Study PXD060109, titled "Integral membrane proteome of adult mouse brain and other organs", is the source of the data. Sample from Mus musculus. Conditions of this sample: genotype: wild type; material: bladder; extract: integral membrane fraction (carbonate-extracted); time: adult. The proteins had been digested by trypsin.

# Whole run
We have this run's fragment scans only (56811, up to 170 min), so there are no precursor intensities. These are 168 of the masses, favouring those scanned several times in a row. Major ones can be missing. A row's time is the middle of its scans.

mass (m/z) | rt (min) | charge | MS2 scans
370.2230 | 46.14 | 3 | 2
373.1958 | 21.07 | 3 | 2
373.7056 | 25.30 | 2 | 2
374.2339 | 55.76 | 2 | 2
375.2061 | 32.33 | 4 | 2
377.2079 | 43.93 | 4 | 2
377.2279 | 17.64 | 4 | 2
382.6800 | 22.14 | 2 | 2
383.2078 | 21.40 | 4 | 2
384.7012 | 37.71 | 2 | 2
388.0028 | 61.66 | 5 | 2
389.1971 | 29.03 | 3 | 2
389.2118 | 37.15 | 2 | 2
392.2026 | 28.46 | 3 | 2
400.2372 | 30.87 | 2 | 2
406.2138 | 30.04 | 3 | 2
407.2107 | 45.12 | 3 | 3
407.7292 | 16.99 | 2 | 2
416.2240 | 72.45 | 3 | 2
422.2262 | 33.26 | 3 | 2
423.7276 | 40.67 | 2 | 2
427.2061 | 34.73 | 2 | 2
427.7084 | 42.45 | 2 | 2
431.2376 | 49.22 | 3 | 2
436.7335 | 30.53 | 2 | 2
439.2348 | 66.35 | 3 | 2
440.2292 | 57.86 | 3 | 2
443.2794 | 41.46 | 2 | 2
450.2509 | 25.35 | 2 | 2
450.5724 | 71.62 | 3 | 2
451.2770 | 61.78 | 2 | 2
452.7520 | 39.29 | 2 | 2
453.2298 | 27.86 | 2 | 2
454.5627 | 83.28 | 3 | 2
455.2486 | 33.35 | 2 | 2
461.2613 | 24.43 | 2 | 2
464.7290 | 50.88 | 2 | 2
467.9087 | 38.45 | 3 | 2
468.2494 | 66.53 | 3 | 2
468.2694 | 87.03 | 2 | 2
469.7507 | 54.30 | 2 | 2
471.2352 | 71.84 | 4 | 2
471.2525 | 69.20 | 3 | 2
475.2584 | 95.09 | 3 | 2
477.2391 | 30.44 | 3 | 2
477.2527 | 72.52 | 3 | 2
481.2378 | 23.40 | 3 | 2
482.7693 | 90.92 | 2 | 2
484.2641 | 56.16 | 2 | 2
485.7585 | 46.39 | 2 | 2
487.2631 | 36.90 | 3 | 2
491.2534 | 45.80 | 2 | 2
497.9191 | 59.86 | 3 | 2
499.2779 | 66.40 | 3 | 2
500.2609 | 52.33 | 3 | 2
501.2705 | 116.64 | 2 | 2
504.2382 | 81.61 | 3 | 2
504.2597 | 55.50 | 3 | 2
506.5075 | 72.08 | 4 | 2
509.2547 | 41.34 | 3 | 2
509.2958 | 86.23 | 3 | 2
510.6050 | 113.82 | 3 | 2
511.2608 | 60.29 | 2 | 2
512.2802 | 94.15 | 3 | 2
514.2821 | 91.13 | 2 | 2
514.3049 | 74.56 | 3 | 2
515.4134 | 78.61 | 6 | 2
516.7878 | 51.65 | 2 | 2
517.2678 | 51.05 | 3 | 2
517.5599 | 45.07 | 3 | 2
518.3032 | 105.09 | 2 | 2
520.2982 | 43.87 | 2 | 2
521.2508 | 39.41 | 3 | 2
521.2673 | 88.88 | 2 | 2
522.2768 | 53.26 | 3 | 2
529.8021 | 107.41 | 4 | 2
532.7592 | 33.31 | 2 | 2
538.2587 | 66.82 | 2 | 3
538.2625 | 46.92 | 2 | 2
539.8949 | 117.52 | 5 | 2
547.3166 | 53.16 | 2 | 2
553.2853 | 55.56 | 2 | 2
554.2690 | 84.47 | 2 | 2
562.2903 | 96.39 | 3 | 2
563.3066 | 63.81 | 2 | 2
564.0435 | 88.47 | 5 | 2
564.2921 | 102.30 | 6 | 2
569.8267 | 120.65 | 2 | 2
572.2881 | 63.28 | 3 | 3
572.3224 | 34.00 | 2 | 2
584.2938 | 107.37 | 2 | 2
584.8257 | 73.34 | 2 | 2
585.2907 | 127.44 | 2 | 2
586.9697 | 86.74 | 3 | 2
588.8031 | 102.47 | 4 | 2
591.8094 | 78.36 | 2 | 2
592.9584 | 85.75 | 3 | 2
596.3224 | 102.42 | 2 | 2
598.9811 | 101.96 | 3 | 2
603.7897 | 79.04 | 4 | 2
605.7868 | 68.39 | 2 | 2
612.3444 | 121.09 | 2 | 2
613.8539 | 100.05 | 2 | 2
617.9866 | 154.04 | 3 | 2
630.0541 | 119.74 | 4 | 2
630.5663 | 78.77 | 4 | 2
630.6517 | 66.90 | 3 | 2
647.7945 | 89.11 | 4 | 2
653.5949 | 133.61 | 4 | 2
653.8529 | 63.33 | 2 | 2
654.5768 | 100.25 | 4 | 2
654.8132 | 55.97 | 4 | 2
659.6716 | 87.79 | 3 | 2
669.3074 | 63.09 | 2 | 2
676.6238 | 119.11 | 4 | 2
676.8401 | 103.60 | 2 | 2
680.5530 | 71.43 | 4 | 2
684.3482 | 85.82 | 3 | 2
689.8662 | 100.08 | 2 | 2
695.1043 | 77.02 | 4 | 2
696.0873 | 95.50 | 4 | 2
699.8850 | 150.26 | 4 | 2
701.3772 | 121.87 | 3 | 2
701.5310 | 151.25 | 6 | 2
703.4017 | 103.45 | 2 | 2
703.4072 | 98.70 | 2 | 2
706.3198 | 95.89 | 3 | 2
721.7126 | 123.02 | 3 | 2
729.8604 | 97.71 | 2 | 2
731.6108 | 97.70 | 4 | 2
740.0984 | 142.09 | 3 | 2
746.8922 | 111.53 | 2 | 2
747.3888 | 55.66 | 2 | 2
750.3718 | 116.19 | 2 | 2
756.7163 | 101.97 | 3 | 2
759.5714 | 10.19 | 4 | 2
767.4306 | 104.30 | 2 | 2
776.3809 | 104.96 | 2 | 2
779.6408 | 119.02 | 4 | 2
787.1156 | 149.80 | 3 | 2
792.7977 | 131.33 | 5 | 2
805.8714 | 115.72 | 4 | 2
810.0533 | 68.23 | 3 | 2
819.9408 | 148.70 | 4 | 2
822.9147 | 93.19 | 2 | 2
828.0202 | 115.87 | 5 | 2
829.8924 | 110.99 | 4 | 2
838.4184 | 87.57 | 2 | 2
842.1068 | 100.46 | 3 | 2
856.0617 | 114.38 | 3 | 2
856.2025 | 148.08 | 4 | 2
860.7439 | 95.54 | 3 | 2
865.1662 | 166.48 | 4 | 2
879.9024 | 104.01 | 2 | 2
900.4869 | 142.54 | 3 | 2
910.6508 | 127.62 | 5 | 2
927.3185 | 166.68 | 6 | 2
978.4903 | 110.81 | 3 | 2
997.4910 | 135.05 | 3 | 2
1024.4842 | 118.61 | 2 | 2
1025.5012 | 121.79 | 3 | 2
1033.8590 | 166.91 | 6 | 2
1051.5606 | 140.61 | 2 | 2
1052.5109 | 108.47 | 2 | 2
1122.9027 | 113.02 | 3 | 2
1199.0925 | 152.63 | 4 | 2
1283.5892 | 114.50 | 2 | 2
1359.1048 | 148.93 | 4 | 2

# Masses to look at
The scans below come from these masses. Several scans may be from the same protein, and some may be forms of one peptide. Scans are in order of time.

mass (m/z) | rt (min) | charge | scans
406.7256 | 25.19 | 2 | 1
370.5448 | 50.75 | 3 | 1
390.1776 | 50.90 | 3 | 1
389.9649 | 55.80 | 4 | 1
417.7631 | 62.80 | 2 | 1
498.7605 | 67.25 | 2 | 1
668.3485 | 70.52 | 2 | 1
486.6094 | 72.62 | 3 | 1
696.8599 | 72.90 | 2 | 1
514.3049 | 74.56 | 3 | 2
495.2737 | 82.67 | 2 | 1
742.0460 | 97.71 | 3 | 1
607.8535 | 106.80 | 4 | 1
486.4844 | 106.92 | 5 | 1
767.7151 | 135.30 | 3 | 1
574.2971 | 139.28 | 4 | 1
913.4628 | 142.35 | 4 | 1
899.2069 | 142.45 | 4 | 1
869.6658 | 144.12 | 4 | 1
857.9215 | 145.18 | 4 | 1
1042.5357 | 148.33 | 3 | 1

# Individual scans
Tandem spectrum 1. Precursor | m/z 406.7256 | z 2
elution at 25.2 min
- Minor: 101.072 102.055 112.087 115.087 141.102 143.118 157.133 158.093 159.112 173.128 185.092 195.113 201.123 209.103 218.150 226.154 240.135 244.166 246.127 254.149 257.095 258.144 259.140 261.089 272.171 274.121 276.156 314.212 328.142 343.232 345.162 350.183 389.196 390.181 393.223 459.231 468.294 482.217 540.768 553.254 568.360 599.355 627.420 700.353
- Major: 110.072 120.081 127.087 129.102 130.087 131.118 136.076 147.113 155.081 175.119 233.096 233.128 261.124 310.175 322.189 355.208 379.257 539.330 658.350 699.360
Assignment: LC(+57.02)AIHAK (prob. 99%)
Source protein: Histone H3.3 (H3-3a, P84244) (or a close relative)
Annotation:
- H immonium, 110.07
- y1-18, 129.10
- y1-17, 130.09
- y1, 147.11
- y2-17, 201.12
- y2, 218.15
- a2, 246.13
- b2, 274.12
- internal-AIH, 322.19
- b3, 345.16
- y6^2, 350.18
- y3, 355.21
- internal-AIHA, 393.22
- y4, 468.29
- internal-C(+57.02)AIH, 482.22
- y5, 539.33
- y6, 699.36

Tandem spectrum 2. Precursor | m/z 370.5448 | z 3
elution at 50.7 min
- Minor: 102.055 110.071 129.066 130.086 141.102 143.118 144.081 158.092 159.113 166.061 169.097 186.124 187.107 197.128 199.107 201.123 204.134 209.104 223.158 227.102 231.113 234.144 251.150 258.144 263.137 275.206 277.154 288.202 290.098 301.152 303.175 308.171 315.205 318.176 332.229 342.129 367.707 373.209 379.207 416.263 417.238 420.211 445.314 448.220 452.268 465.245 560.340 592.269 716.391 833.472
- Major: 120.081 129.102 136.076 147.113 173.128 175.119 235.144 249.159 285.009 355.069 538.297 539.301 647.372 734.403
Assignment: LYVSSDLGKK (prob. 99%)
Source protein: VPS10 domain-containing receptor SorCS2 (Sorcs2, Q9EPR5)
Annotation:
- y1-18, 129.10
- y1-17, 130.09
- Y immonium, 136.08
- y1, 147.11
- y4^2, 223.16
- a2, 249.16
- y2, 275.21
- b2, 277.15
- internal-SSD, 290.10
- y3-17, 315.21
- y3, 332.23
- y7^2, 367.71
- y8^2, 417.24
- y4, 445.31
- y5, 560.34
- y6, 647.37
- y7-18, 716.39
- y7, 734.40
- y8, 833.47

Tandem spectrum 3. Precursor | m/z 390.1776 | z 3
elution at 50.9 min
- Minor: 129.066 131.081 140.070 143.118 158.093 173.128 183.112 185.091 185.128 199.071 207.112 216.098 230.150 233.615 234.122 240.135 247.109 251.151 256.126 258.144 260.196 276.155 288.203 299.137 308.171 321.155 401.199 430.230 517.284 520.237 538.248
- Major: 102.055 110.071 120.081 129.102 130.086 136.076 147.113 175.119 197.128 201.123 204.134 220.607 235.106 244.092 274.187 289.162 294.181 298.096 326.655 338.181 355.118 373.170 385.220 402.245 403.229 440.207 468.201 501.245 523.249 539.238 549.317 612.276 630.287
Assignment: C(+57.02)HGIAEYYR (prob. 99%)
Source protein: Mitochondrial nicotinamide adenine dinucleotide transporter SLC25A51 (Slc25a51, Q5HZI9)
Annotation:
- E immonium, 102.06
- H immonium, 110.07
- Y immonium, 136.08
- y1-17, 158.09
- y1, 175.12
- b2, 298.10
- internal-HGI, 308.17
- y2-17, 321.16
- y2, 338.18
- b3, 355.12
- a4, 440.21
- b4, 468.20
- y3, 501.25
- b5, 539.24
- y4-18, 612.28
- y4, 630.29

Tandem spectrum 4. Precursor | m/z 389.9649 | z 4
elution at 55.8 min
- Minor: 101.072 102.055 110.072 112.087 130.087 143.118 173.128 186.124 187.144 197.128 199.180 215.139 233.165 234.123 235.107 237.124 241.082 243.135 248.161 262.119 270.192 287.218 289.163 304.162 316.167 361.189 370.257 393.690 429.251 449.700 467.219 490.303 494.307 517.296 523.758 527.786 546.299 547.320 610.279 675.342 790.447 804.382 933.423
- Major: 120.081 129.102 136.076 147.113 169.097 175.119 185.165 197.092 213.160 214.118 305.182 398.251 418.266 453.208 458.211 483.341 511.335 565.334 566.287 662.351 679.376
Assignment: RLQLLEEENKER (prob. 99%)
Source protein: Mitochondrial fission factor (Mff, Q6PCP5)
Annotation:
- Q immonium, 101.07
- E immonium, 102.06
- R-17 immonium, 112.09
- y1, 175.12
- b2, 270.19
- y2, 304.16
- a3, 370.26
- y6-18^2, 393.69
- b3, 398.25
- y7-18^2, 458.21
- y7^2, 467.22
- a4, 483.34
- b4-17, 494.31
- b4, 511.34
- y8^2, 523.76
- y4, 546.30
- y5, 675.34
- y6, 804.38
- y7, 933.42

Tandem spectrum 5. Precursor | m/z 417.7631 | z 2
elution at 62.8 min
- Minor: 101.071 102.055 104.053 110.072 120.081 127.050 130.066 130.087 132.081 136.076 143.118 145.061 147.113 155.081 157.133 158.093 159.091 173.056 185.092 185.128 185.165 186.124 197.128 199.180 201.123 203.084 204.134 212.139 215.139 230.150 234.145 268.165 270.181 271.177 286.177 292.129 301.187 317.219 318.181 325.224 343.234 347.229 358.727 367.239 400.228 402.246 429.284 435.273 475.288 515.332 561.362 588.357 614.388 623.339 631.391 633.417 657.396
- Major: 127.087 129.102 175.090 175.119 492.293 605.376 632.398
Assignment: TKLGFLR (prob. 99%)
Source protein: Dolichyl-diphosphooligosaccharide--protein glycosyltransferase subunit STT3A (Stt3a, P46978)
Annotation:
- F immonium, 120.08
- y1-17, 158.09
- y1, 175.12
- b2-18, 212.14
- b2, 230.15
- y2-17, 271.18
- internal-LGF, 318.18
- b3-18, 325.22
- b3, 343.23
- y6-17^2, 358.73
- y6^2, 367.24
- y3, 435.27
- y4, 492.29
- y5, 605.38

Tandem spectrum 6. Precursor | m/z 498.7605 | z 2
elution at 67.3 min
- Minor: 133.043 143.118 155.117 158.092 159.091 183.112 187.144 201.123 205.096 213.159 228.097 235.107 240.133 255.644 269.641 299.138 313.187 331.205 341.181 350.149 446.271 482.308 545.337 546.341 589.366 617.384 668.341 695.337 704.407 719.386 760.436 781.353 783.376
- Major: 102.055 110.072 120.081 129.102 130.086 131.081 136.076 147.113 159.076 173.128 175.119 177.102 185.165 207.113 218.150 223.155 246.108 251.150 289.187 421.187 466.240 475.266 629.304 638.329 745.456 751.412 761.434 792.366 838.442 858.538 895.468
Assignment: TGSIYWAAK (prob. 99%)
Source protein: Dolichyl-diphosphooligosaccharide--protein glycosyltransferase subunit STT3A (Stt3a, P46978)
Annotation:
- y1-18, 129.10
- y1-17, 130.09
- a2, 131.08
- Y immonium, 136.08
- y1, 147.11
- b2, 159.08
- W immonium, 159.09
- y2-17, 201.12
- y2, 218.15
- b3-18, 228.10
- b3, 246.11
- y3, 289.19
- b4-18, 341.18
- internal-YWA, 421.19
- y4, 475.27
- y5, 638.33
- y6, 751.41
- y7, 838.44
- y8, 895.47

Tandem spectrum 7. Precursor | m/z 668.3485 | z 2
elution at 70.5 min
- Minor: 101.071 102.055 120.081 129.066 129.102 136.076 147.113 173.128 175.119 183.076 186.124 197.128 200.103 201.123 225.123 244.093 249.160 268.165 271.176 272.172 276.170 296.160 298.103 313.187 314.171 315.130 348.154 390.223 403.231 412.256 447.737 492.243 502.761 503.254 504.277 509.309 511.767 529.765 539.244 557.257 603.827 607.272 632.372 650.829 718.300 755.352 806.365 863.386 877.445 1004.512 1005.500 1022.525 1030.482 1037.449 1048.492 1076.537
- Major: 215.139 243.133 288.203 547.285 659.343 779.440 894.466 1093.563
Assignment: EIAQDFKTDLR (prob. 99%)
Source protein: Histone H3.3 (H3-3a, P84244) (or a close relative)
Annotation:
- Q immonium, 101.07
- a1, 102.06
- F immonium, 120.08
- y1, 175.12
- internal-AQ, 200.10
- a2, 215.14
- b2-18, 225.12
- b2, 243.13
- internal-QD, 244.09
- y2-17, 271.18
- internal-FK, 276.17
- y2, 288.20
- b3-18, 296.16
- internal-IAQ, 313.19
- b3, 314.17
- internal-AQD, 315.13
- y6^2, 390.22
- y3, 403.23
- y7^2, 447.74
- internal-DFKT, 492.24
- y8-18^2, 502.76
- y8-17^2, 503.25
- y4, 504.28
- y8^2, 511.77
- b5-18, 539.24
- y9^2, 547.29
- b5, 557.26
- y10^2, 603.83
- y5, 632.37
- parent-18^2, 659.34
- y6, 779.44
- y7-17, 877.45
- y7, 894.47
- y8-18, 1004.51
- y8-17, 1005.50
- y8, 1022.53
- b9-18, 1030.48
- b9, 1048.49
- y9-17, 1076.54
- y9, 1093.56

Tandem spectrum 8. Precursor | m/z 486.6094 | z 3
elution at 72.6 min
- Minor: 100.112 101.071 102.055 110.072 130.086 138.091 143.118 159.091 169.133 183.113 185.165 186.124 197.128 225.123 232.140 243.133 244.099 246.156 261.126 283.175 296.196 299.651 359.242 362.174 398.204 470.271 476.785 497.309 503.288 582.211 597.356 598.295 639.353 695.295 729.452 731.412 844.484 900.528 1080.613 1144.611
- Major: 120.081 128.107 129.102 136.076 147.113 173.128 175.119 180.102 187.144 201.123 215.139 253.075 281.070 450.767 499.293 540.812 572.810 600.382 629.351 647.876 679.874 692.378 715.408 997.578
Assignment: VTIM(+15.99)PK(+57.02)DIQLAR (prob. 90%)
Source protein: Histone H3.3 (H3-3a, P84244) (or a close relative)
Annotation:
- Q immonium, 101.07
- a2, 173.13
- y1, 175.12
- b2-18, 183.11
- internal-TI-28, 187.14
- internal-TI-18, 197.13
- b2, 201.12
- internal-TI, 215.14
- y2, 246.16
- internal-IM(+15.99), 261.13
- internal-PK(+57.02), 283.18
- b3-18, 296.20
- y3, 359.24
- internal-TIM(+15.99), 362.17
- internal-PK(+57.02)D, 398.20
- y7^2, 450.77
- y4-17, 470.27
- y8^2, 499.29
- y9-64^2, 540.81
- y9^2, 572.81
- y10-64^2, 597.36
- y5, 600.38
- y10^2, 629.35
- y11-64^2, 647.88
- y11^2, 679.87
- y6, 715.41
- y7, 900.53
- y8, 997.58
- y9-64, 1080.61
- y9, 1144.61

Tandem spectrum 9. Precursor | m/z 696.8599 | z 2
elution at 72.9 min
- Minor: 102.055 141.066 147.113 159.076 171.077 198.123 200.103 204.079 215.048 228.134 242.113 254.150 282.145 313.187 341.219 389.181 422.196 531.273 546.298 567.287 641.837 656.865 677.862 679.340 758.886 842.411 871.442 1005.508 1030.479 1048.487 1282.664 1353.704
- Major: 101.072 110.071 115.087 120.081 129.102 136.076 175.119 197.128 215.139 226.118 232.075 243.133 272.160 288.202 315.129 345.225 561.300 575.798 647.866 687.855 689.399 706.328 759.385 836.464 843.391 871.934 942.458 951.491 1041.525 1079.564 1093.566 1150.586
Assignment: no reliable match

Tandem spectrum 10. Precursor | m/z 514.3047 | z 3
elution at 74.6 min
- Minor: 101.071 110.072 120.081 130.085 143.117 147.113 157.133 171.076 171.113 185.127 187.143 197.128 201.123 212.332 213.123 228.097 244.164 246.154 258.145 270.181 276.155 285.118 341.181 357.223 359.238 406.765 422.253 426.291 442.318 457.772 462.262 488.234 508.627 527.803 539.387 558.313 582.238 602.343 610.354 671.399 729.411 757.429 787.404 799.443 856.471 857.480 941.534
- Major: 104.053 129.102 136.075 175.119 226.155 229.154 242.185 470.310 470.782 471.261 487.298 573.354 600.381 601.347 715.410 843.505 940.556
Compared with scan 8, the neutral mass is about 83.09 Da heavier. The peaks in common include scan 8's y1, y2, y3, y5 and y6.
Assignment: RVTIMPKDIQLAR (prob. 99%)
Source protein: Histone H3.3 (H3-3a, P84244) (or a close relative)
Annotation:
- Q immonium, 101.07
- M immonium, 104.05
- b2-17^2, 120.08
- internal-LA-28, 157.13
- y1, 175.12
- internal-LA, 185.13
- internal-VT, 201.12
- internal-PK, 226.16
- y2, 246.15
- internal-PKD, 341.18
- b3, 357.22
- y3, 359.24
- y7^2, 422.25
- b8-18^2, 462.26
- b4, 470.31
- y8^2, 470.78
- b8^2, 471.26
- y4, 487.30
- parent-17^3, 508.63
- b9^2, 527.80
- a5, 573.35
- y5, 600.38
- b5, 601.35
- y6, 715.41
- y7, 843.51
- y8, 940.56
- b8, 941.53

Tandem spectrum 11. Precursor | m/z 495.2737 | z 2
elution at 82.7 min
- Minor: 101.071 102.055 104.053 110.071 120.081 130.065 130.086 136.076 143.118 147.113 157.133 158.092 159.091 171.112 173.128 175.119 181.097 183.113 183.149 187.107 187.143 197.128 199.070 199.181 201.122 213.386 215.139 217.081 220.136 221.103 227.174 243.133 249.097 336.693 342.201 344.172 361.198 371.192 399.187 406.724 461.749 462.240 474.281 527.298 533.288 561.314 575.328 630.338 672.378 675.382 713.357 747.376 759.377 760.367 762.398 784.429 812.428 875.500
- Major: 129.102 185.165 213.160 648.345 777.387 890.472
Assignment: VLESSLWR (prob. 99%)
Source protein: VPS10 domain-containing receptor SorCS2 (Sorcs2, Q9EPR5)
Annotation:
- E immonium, 102.06
- y1-17, 158.09
- W immonium, 159.09
- internal-SL-28, 173.13
- y1, 175.12
- internal-SL-18, 183.11
- a2, 185.17
- internal-ES-18, 199.07
- internal-SL, 201.12
- b2, 213.16
- internal-LE-28, 215.14
- internal-ES, 217.08
- internal-LE, 243.13
- b3, 342.20
- y2-17, 344.17
- y2, 361.20
- y3, 474.28
- y4, 561.31
- y5-18, 630.34
- y5, 648.35
- y6-18, 759.38
- y6-17, 760.37
- y6, 777.39
- y7, 890.47

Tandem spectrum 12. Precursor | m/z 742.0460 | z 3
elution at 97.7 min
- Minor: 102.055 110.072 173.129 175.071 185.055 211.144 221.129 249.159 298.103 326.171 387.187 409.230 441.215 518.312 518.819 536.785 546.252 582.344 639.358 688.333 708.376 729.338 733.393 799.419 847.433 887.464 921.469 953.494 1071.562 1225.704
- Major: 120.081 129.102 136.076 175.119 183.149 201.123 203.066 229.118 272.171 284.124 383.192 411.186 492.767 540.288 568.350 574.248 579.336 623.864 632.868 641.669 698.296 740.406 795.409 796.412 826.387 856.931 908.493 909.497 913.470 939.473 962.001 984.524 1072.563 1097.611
Assignment: DSVPLDDQEKLPFTVVHER (prob. 99%)
Source protein: GPI-anchor transamidase component PIGS (Pigs, Q6PD26)
Annotation:
- E immonium, 102.06
- H immonium, 110.07
- F immonium, 120.08
- a2, 175.07
- y1, 175.12
- b2-18, 185.06
- b2, 203.07
- b3-18, 284.12
- internal-PLD, 326.17
- y3, 441.22
- y8^2, 492.77
- y4, 540.29
- y5, 639.36
- y16^3, 641.67
- internal-PLDDQE, 698.30
- y12-17^2, 733.39
- y6, 740.41
- y13^2, 799.42
- y14^2, 856.93
- y7, 887.46
- y15^2, 913.47
- y16-17^2, 953.49
- y16^2, 962.00
- y8, 984.52
- y9, 1097.61
- y10, 1225.70

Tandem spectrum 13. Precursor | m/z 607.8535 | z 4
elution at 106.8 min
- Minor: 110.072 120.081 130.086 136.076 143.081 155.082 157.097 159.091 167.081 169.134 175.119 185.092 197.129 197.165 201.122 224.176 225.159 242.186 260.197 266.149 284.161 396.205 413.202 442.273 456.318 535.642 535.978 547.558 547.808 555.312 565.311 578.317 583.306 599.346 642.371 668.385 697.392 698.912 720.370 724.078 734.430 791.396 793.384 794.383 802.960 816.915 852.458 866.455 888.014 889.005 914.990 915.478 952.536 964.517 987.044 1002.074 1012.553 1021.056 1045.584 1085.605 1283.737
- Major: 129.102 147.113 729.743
Assignment: KLPSVEGLHAIVVSDRDGVPVIK (prob. 99%)
Source protein: Ragulator complex protein LAMTOR3 (Lamtor3, O88653)
Annotation:
- H immonium, 110.07
- y1-18, 129.10
- y1-17, 130.09
- y1, 147.11
- b2-18, 224.18
- b2-17, 225.16
- b2, 242.19
- y2, 260.20
- internal-PSV-18, 266.15
- internal-PSV, 284.16
- internal-PSVE, 413.20
- y8^2, 442.27
- y4, 456.32
- y15^3, 535.64
- y15^3 iso1, 535.98
- y21^4, 547.56
- y21^4 iso1, 547.81
- internal-PSVEGL, 583.31
- y12^2, 642.37
- y19^3, 668.39
- y20^3, 697.39
- y13^2, 698.91
- y21^3, 729.74
- y14^2, 734.43
- y15^2, 802.96
- y17^2, 888.01
- y18^2, 952.54
- b19^2, 987.04
- y19^2, 1002.07
- y20^2, 1045.58
- y10, 1085.61
- y12, 1283.74

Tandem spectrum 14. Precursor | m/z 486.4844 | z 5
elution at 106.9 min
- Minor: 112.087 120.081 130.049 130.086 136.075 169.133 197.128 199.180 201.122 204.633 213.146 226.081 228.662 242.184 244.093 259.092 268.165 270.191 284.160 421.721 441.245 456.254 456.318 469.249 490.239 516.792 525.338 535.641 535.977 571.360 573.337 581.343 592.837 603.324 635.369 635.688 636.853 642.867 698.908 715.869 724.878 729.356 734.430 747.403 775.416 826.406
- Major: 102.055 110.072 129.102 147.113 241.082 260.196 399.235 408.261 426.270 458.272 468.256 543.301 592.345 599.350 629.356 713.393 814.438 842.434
The same neutral mass as scan 13, at another charge and at about the same time. The peaks in common include scan 13's b2, y1, y2, y4, y13^2, y14^2 and y15^3.
Assignment: KLPSVEGLHAIVVSDRDGVPVIK (prob. 99%)
Source protein: Ragulator complex protein LAMTOR3 (Lamtor3, O88653)
Annotation:
- E immonium, 102.06
- H immonium, 110.07
- R-17 immonium, 112.09
- y1-18, 129.10
- y1-17, 130.09
- y1, 147.11
- b4-18^2, 204.63
- y4^2, 228.66
- b2, 242.18
- y2, 260.20
- internal-PSV, 284.16
- b4-18, 408.26
- b4, 426.27
- y4, 456.32
- b10^2, 516.79
- b5, 525.34
- y15^3, 535.64
- y15^3 iso1, 535.98
- y10^2, 543.30
- b11^2, 573.34
- y17^3, 592.35
- y11^2, 592.84
- y13^2, 698.91
- y14^2, 734.43

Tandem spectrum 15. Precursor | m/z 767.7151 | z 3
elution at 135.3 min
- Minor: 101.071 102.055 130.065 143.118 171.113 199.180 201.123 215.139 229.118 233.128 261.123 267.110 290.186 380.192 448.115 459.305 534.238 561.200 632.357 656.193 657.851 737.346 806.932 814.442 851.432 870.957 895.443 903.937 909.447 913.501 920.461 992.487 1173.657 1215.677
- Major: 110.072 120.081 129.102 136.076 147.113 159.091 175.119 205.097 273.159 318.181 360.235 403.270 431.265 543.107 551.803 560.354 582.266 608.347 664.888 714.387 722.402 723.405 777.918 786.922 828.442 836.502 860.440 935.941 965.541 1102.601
Assignment: FGIIC(+47.98)M(+15.99)EDLIHEIYTVGKR (prob. 90%)
Source protein: Large ribosomal subunit protein uL30 (Rpl7, P14148)
Annotation:
- E immonium, 102.06
- H immonium, 110.07
- F immonium, 120.08
- Y immonium, 136.08
- internal-GI-28, 143.12
- internal-GI, 171.11
- y1, 175.12
- internal-TV, 201.12
- b2, 205.10
- internal-DL, 229.12
- internal-HE, 267.11
- a3, 290.19
- b3, 318.18
- y3, 360.24
- internal-IHE, 380.19
- a4, 403.27
- b4, 431.27
- y4, 459.31
- internal-C(+47.98)M(+15.99)ED, 543.11
- y9^2, 551.80
- y5, 560.35
- y10^2, 608.35
- y11^2, 664.89
- y12^2, 722.40
- y13-18^2, 777.92
- y13^2, 786.92
- y14-64^2, 828.44
- y7, 836.50
- y14-18^2, 851.43
- y14^2, 860.44
- y15-64^2, 903.94
- y15^2, 935.94
- y8, 965.54
- y16^2, 992.49
- y9, 1102.60
- y10, 1215.68

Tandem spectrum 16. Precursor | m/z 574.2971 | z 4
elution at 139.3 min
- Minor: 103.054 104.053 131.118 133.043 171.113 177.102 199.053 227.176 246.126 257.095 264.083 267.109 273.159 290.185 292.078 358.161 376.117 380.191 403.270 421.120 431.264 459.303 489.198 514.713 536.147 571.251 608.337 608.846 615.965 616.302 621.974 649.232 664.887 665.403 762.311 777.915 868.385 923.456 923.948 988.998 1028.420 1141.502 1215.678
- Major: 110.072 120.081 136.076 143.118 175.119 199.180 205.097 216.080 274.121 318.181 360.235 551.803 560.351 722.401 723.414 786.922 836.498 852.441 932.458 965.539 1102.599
Compared with scan 15, the neutral mass is about 6.96 Da lighter. Recurring here: that scan's y7, y8, y9, y9^2, y10, y11^2, y12^2 and y13^2. Shifted by that mass, divided by the ion's charge: scan 15's y15^2 to 932.46, y16^2 to 989.00.
Assignment: FGIIC(+57.02)MEDLIHEIYTVGKR (prob. 99%)
Source protein: Large ribosomal subunit protein uL30 (Rpl7, P14148)
Annotation:
- M immonium, 104.05
- H immonium, 110.07
- F immonium, 120.08
- C(cam) immonium, 133.04
- Y immonium, 136.08
- internal-GI-28, 143.12
- internal-GI, 171.11
- y1, 175.12
- a2, 177.10
- internal-II-28, 199.18
- b2, 205.10
- internal-II, 227.18
- internal-IC(+57.02)-28, 246.13
- internal-C(+57.02)M-28, 264.08
- internal-HE, 267.11
- internal-IC(+57.02), 274.12
- a3, 290.19
- internal-C(+57.02)M, 292.08
- b3, 318.18
- internal-EDL, 358.16
- y3, 360.24
- internal-MED, 376.12
- internal-IHE, 380.19
- a4, 403.27
- internal-C(+57.02)ME, 421.12
- b4, 431.26
- y4, 459.30
- internal-MEDL, 489.20
- internal-C(+57.02)MED, 536.15
- y9^2, 551.80
- y5, 560.35
- y15^3, 621.97
- y11^2, 664.89
- y12^2, 722.40
- y6, 723.41
- y13-18^2, 777.92
- y13^2, 786.92
- y7, 836.50
- y14^2, 852.44
- y15-18^2, 923.46
- y15-17^2, 923.95
- y15^2, 932.46
- y8, 965.54
- y16^2, 989.00
- y9, 1102.60
- y10, 1215.68

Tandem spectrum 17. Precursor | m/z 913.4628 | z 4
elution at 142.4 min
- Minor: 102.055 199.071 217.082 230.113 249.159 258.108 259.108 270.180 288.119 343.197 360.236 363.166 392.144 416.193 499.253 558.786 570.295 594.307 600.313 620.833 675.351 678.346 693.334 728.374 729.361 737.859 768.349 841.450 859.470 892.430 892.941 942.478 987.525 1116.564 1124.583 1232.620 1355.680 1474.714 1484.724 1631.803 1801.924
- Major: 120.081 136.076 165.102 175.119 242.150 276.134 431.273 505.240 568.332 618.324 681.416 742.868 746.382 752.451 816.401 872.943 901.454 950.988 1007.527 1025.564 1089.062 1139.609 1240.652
Assignment: FQSAAIGALQEASEAYLVGLFEDTNLC(+57.02)AIHAK(+57.02)R (prob. 90%)
Source protein: Histone H3.3 (H3-3a, P84244) (or a close relative)
Annotation:
- E immonium, 102.06
- F immonium, 120.08
- Y immonium, 136.08
- y1, 175.12
- internal-SE-18, 199.07
- internal-SE, 217.08
- internal-SAA, 230.11
- internal-LQ, 242.15
- internal-QE, 258.11
- b2-17, 259.11
- internal-LVG, 270.18
- b2, 276.13
- internal-EAS, 288.12
- internal-SAAI, 343.20
- y2, 360.24
- b3, 363.17
- internal-FED, 392.14
- b4-18, 416.19
- y3, 431.27
- b5, 505.24
- y4, 568.33
- b6-18, 600.31
- b6, 618.32
- y10^2, 620.83
- b7, 675.35
- y11^2, 678.35
- y5, 681.42
- b8-18, 728.37
- b8-17, 729.36
- y12^2, 742.87
- b8, 746.38
- y6, 752.45
- y13^2, 816.40
- b9-18, 841.45
- b9, 859.47
- y14^2, 872.94
- y15-17^2, 892.94
- y15^2, 901.45
- y16-17^2, 942.48
- y16^2, 950.99
- b10, 987.53
- y17^2, 1007.53
- y8, 1025.56
- y18^2, 1089.06
- b11, 1116.56
- y19^2, 1124.58
- y9, 1139.61
- y21^2, 1232.62
- y10, 1240.65
- y11, 1355.68
- b15, 1474.71
- y12, 1484.72
- y13, 1631.80

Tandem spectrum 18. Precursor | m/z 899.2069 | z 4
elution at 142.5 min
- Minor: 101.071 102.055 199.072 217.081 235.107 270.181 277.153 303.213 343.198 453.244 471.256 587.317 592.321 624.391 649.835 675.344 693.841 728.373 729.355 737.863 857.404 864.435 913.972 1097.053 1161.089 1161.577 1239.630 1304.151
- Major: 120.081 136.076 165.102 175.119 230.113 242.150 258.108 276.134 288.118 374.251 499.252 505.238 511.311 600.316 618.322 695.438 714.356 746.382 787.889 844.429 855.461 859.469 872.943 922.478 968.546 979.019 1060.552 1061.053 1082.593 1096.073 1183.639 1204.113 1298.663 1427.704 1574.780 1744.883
Compared with scan 17, this peptide measures about 57.02 Da lighter. Recurring here: that scan's b2, b5, b6, b7, b8, b9 and y1. Shifted by that mass: that scan's y2 to 303.21, y3 to 374.25, y4 to 511.31, y5 to 624.39, y6 to 695.44.
Assignment: FQSAAIGALQEASEAYLVGLFEDTNLC(+57.02)AIHAKR (prob. 99%)
Source protein: Histone H3.3 (H3-3a, P84244) (or a close relative)
Annotation:
- Q immonium, 101.07
- E immonium, 102.06
- F immonium, 120.08
- Y immonium, 136.08
- y1, 175.12
- internal-SE-18, 199.07
- internal-SE, 217.08
- internal-SAA, 230.11
- internal-AY, 235.11
- internal-LQ, 242.15
- internal-QE, 258.11
- internal-LVG, 270.18
- b2, 276.13
- internal-YL, 277.15
- internal-EAS, 288.12
- y2, 303.21
- internal-SAAI, 343.20
- y3, 374.25
- b5, 505.24
- y4, 511.31
- y10^2, 592.32
- b6-18, 600.32
- b6, 618.32
- y5, 624.39
- y11^2, 649.84
- b7, 675.34
- y6, 695.44
- y12^2, 714.36
- b8-18, 728.37
- b8-17, 729.36
- b8, 746.38
- y13^2, 787.89
- y14^2, 844.43
- y7, 855.46
- b9, 859.47
- y15-17^2, 864.44
- y15^2, 872.94
- y16-17^2, 913.97
- y16^2, 922.48
- y8, 968.55
- y17^2, 979.02
- y18^2, 1060.55
- y18^2 iso1, 1061.05
- y9, 1082.59
- y19^2, 1096.07
- y10, 1183.64
- y21^2, 1204.11
- y22^2, 1239.63
- y11, 1298.66
- y23^2, 1304.15
- y12, 1427.70
- y13, 1574.78
- y15, 1744.88

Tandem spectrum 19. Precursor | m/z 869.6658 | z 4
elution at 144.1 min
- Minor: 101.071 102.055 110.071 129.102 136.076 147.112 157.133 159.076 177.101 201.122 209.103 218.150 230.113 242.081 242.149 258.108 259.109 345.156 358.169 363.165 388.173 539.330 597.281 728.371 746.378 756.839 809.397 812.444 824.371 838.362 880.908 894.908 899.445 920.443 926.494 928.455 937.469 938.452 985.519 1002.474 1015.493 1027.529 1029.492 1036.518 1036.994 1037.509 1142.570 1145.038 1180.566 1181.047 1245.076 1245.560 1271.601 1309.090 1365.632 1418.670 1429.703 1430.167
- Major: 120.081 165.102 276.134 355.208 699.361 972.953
Relative to scan 18, the neutral mass is about 118.16 Da lighter. Recurring here: scan 18's b2 and b8. Moved by the same mass, divided by the ion's charge: that scan's y21^2 to 1145.04 (y20^2 here), y23^2 to 1245.08 (y22^2 here).
Assignment: FQSAAIGALQEASEAYLVGLFEDTNLC(+57.02)AIHAK plus a calcium ion in place of two protons (+37.947 Da), site not determined (prob. 90%)
Source protein: Histone H3.3 (H3-3a, P84244) (or a close relative)
Annotation:
- Q immonium, 101.07
- E immonium, 102.06
- H immonium, 110.07
- F immonium, 120.08
- y1-18, 129.10
- Y immonium, 136.08
- y1, 147.11
- internal-SA, 159.08
- y2-17, 201.12
- internal-HA, 209.10
- y2, 218.15
- internal-SAA, 230.11
- internal-LQ, 242.15
- internal-QE, 258.11
- b2-17, 259.11
- b2, 276.13
- b3-18, 345.16
- y3, 355.21
- internal-QSAA, 358.17
- b3, 363.17
- y5, 539.33
- y6, 699.36
- b8-18, 728.37
- b8, 746.38
- y7, 812.44
- y8, 926.49
- y9, 1027.53
- y10, 1142.57
- y20^2, 1145.04
- y22^2, 1245.08
- y11, 1271.60
- y23^2, 1309.09
- y24^2, 1365.63
- y12, 1418.67

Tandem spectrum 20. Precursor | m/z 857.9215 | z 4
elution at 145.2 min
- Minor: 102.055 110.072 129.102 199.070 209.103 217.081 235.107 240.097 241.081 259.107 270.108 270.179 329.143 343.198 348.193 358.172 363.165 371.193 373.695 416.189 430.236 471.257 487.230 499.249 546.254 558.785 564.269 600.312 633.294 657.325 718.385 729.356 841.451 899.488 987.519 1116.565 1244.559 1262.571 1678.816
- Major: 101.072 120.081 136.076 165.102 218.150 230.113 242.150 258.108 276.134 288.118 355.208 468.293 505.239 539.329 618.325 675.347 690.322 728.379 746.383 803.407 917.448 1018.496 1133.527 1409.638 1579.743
Against scan 19, this peptide measures about 46.98 Da lighter. The peaks in common include scan 19's b2, b3, b8, y2, y3 and y5.
Assignment: FQSAAIGALQEASEAYLVGLFEDTNLC(+47.98)AIHAK (prob. 90%)
Source protein: Histone H3.3 (H3-3a, P84244) (or a close relative)
Annotation:
- Q immonium, 101.07
- E immonium, 102.06
- H immonium, 110.07
- F immonium, 120.08
- y1-18, 129.10
- Y immonium, 136.08
- internal-SE-18, 199.07
- internal-HA, 209.10
- internal-SE, 217.08
- y2, 218.15
- internal-SAA, 230.11
- internal-AY, 235.11
- internal-QE-18, 240.10
- internal-LQ, 242.15
- internal-QE, 258.11
- b2-17, 259.11
- internal-EAS-18, 270.11
- internal-LVG, 270.18
- b2, 276.13
- internal-EAS, 288.12
- internal-QEA, 329.14
- internal-SAAI, 343.20
- internal-AYL, 348.19
- y3, 355.21
- internal-QSAA, 358.17
- b3, 363.17
- internal-LQE, 371.19
- b4-18, 416.19
- y4, 468.29
- b5-18, 487.23
- b5, 505.24
- y5, 539.33
- b6-18, 600.31
- b6, 618.33
- b7, 675.35
- y6, 690.32
- a8, 718.39
- b8-18, 728.38
- b8-17, 729.36
- b8, 746.38
- y7, 803.41
- b9-18, 841.45
- y8, 917.45
- b10, 987.52
- y9, 1018.50
- b11, 1116.57
- y10, 1133.53
- y11-18, 1244.56
- y11, 1262.57
- y12, 1409.64
- y14, 1579.74
- y15, 1678.82

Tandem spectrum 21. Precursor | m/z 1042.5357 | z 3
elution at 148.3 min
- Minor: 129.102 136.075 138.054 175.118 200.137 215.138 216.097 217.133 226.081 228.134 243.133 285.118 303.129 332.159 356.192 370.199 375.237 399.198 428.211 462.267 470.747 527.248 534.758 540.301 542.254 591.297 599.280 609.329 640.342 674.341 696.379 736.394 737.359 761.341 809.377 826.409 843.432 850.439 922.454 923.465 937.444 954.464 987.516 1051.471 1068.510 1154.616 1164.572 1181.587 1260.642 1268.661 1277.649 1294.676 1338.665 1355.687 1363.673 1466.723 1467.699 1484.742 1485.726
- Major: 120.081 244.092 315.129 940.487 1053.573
Assignment: NEAINGNLQNILSFLESNTLPFSFSSLR (prob. 99%)
Source protein: Leucine-rich PPR motif-containing protein, mitochondrial (Lrpprc, Q6PB66)
Annotation:
- F immonium, 120.08
- y1, 175.12
- internal-IN-28, 200.14
- internal-TL, 215.14
- a2, 216.10
- b2-18, 226.08
- internal-IN, 228.13
- internal-LE, 243.13
- b2, 244.09
- internal-SNT-18, 285.12
- internal-SNT, 303.13
- b3, 315.13
- internal-PFS, 332.16
- internal-NLQ, 356.19
- y3, 375.24
- internal-INGN, 399.20
- b4, 428.21
- y4, 462.27
- y8^2, 470.75
- b5, 542.25
- b6, 599.28
- y5, 609.33
- y6, 696.38
- b8-17, 809.38
- b8, 826.41
- y7, 843.43
- y8-17, 923.47
- b9-17, 937.44
- y8, 940.49
- b9, 954.46
- b10-17, 1051.47
- y9, 1053.57
- b10, 1068.51
- y10, 1154.62
- b11-17, 1164.57
- b11, 1181.59
- y11, 1268.66
- b12-17, 1277.65
- b12, 1294.68
- y12-17, 1338.67
- y12, 1355.69
- b13-18, 1363.67
- y13-18, 1466.72
- y13-17, 1467.70
- y13, 1484.74

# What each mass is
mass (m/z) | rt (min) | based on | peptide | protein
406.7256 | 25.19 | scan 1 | LC(+57.02)AIHAK | H3-3a (or a close relative)
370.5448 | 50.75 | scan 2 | LYVSSDLGKK | Sorcs2
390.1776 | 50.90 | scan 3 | C(+57.02)HGIAEYYR | Slc25a51
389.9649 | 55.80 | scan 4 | RLQLLEEENKER | Mff
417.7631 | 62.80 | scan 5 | TKLGFLR | Stt3a
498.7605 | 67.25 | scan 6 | TGSIYWAAK | Stt3a
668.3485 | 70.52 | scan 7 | EIAQDFKTDLR | H3-3a (or a close relative)
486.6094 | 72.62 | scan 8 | VTIM(+15.99)PK(+57.02)DIQLAR | H3-3a (or a close relative)
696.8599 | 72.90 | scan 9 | no label | -
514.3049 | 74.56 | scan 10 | RVTIMPKDIQLAR | H3-3a (or a close relative)
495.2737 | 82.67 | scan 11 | VLESSLWR | Sorcs2
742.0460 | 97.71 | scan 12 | DSVPLDDQEKLPFTVVHER | Pigs
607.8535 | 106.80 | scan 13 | KLPSVEGLHAIVVSDRDGVPVIK | Lamtor3
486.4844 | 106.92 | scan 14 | KLPSVEGLHAIVVSDRDGVPVIK | Lamtor3
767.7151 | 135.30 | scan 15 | FGIIC(+47.98)M(+15.99)EDLIHEIYTVGKR | Rpl7
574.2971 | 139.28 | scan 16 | FGIIC(+57.02)MEDLIHEIYTVGKR | Rpl7
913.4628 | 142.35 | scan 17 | FQSAAIGALQEASEAYLVGLFEDTNLC(+57.02)AIHAK(+57.02)R | H3-3a (or a close relative)
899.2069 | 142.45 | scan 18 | FQSAAIGALQEASEAYLVGLFEDTNLC(+57.02)AIHAKR | H3-3a (or a close relative)
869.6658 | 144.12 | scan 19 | FQSAAIGALQEASEAYLVGLFEDTNLC(+57.02)AIHAK and a calcium ion in place of two protons (+37.947 Da), position not fixed by the fragments | H3-3a (or a close relative)
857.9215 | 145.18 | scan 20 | FQSAAIGALQEASEAYLVGLFEDTNLC(+47.98)AIHAK | H3-3a (or a close relative)
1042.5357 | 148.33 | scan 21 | NEAINGNLQNILSFLESNTLPFSFSSLR | Lrpprc

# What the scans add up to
- Scans 1, 7, 8, 10, 17, 18, 19 and 20: 6 peptides of Histone H3.3 (H3-3a, P84244). These scans cover residues 74-129 of its 136 residues. Each could also come from a close relative.
- Scans 2 and 11: 2 peptides of VPS10 domain-containing receptor SorCS2 (Sorcs2, Q9EPR5). These scans cover residues 176-183 and 272-281 of its 1159 residues.
- Scans 5 and 6: 2 peptides of Dolichyl-diphosphooligosaccharide--protein glycosyltransferase subunit STT3A (Stt3a, P46978). These scans cover residues 2-8 and 189-197 of its 705 residues.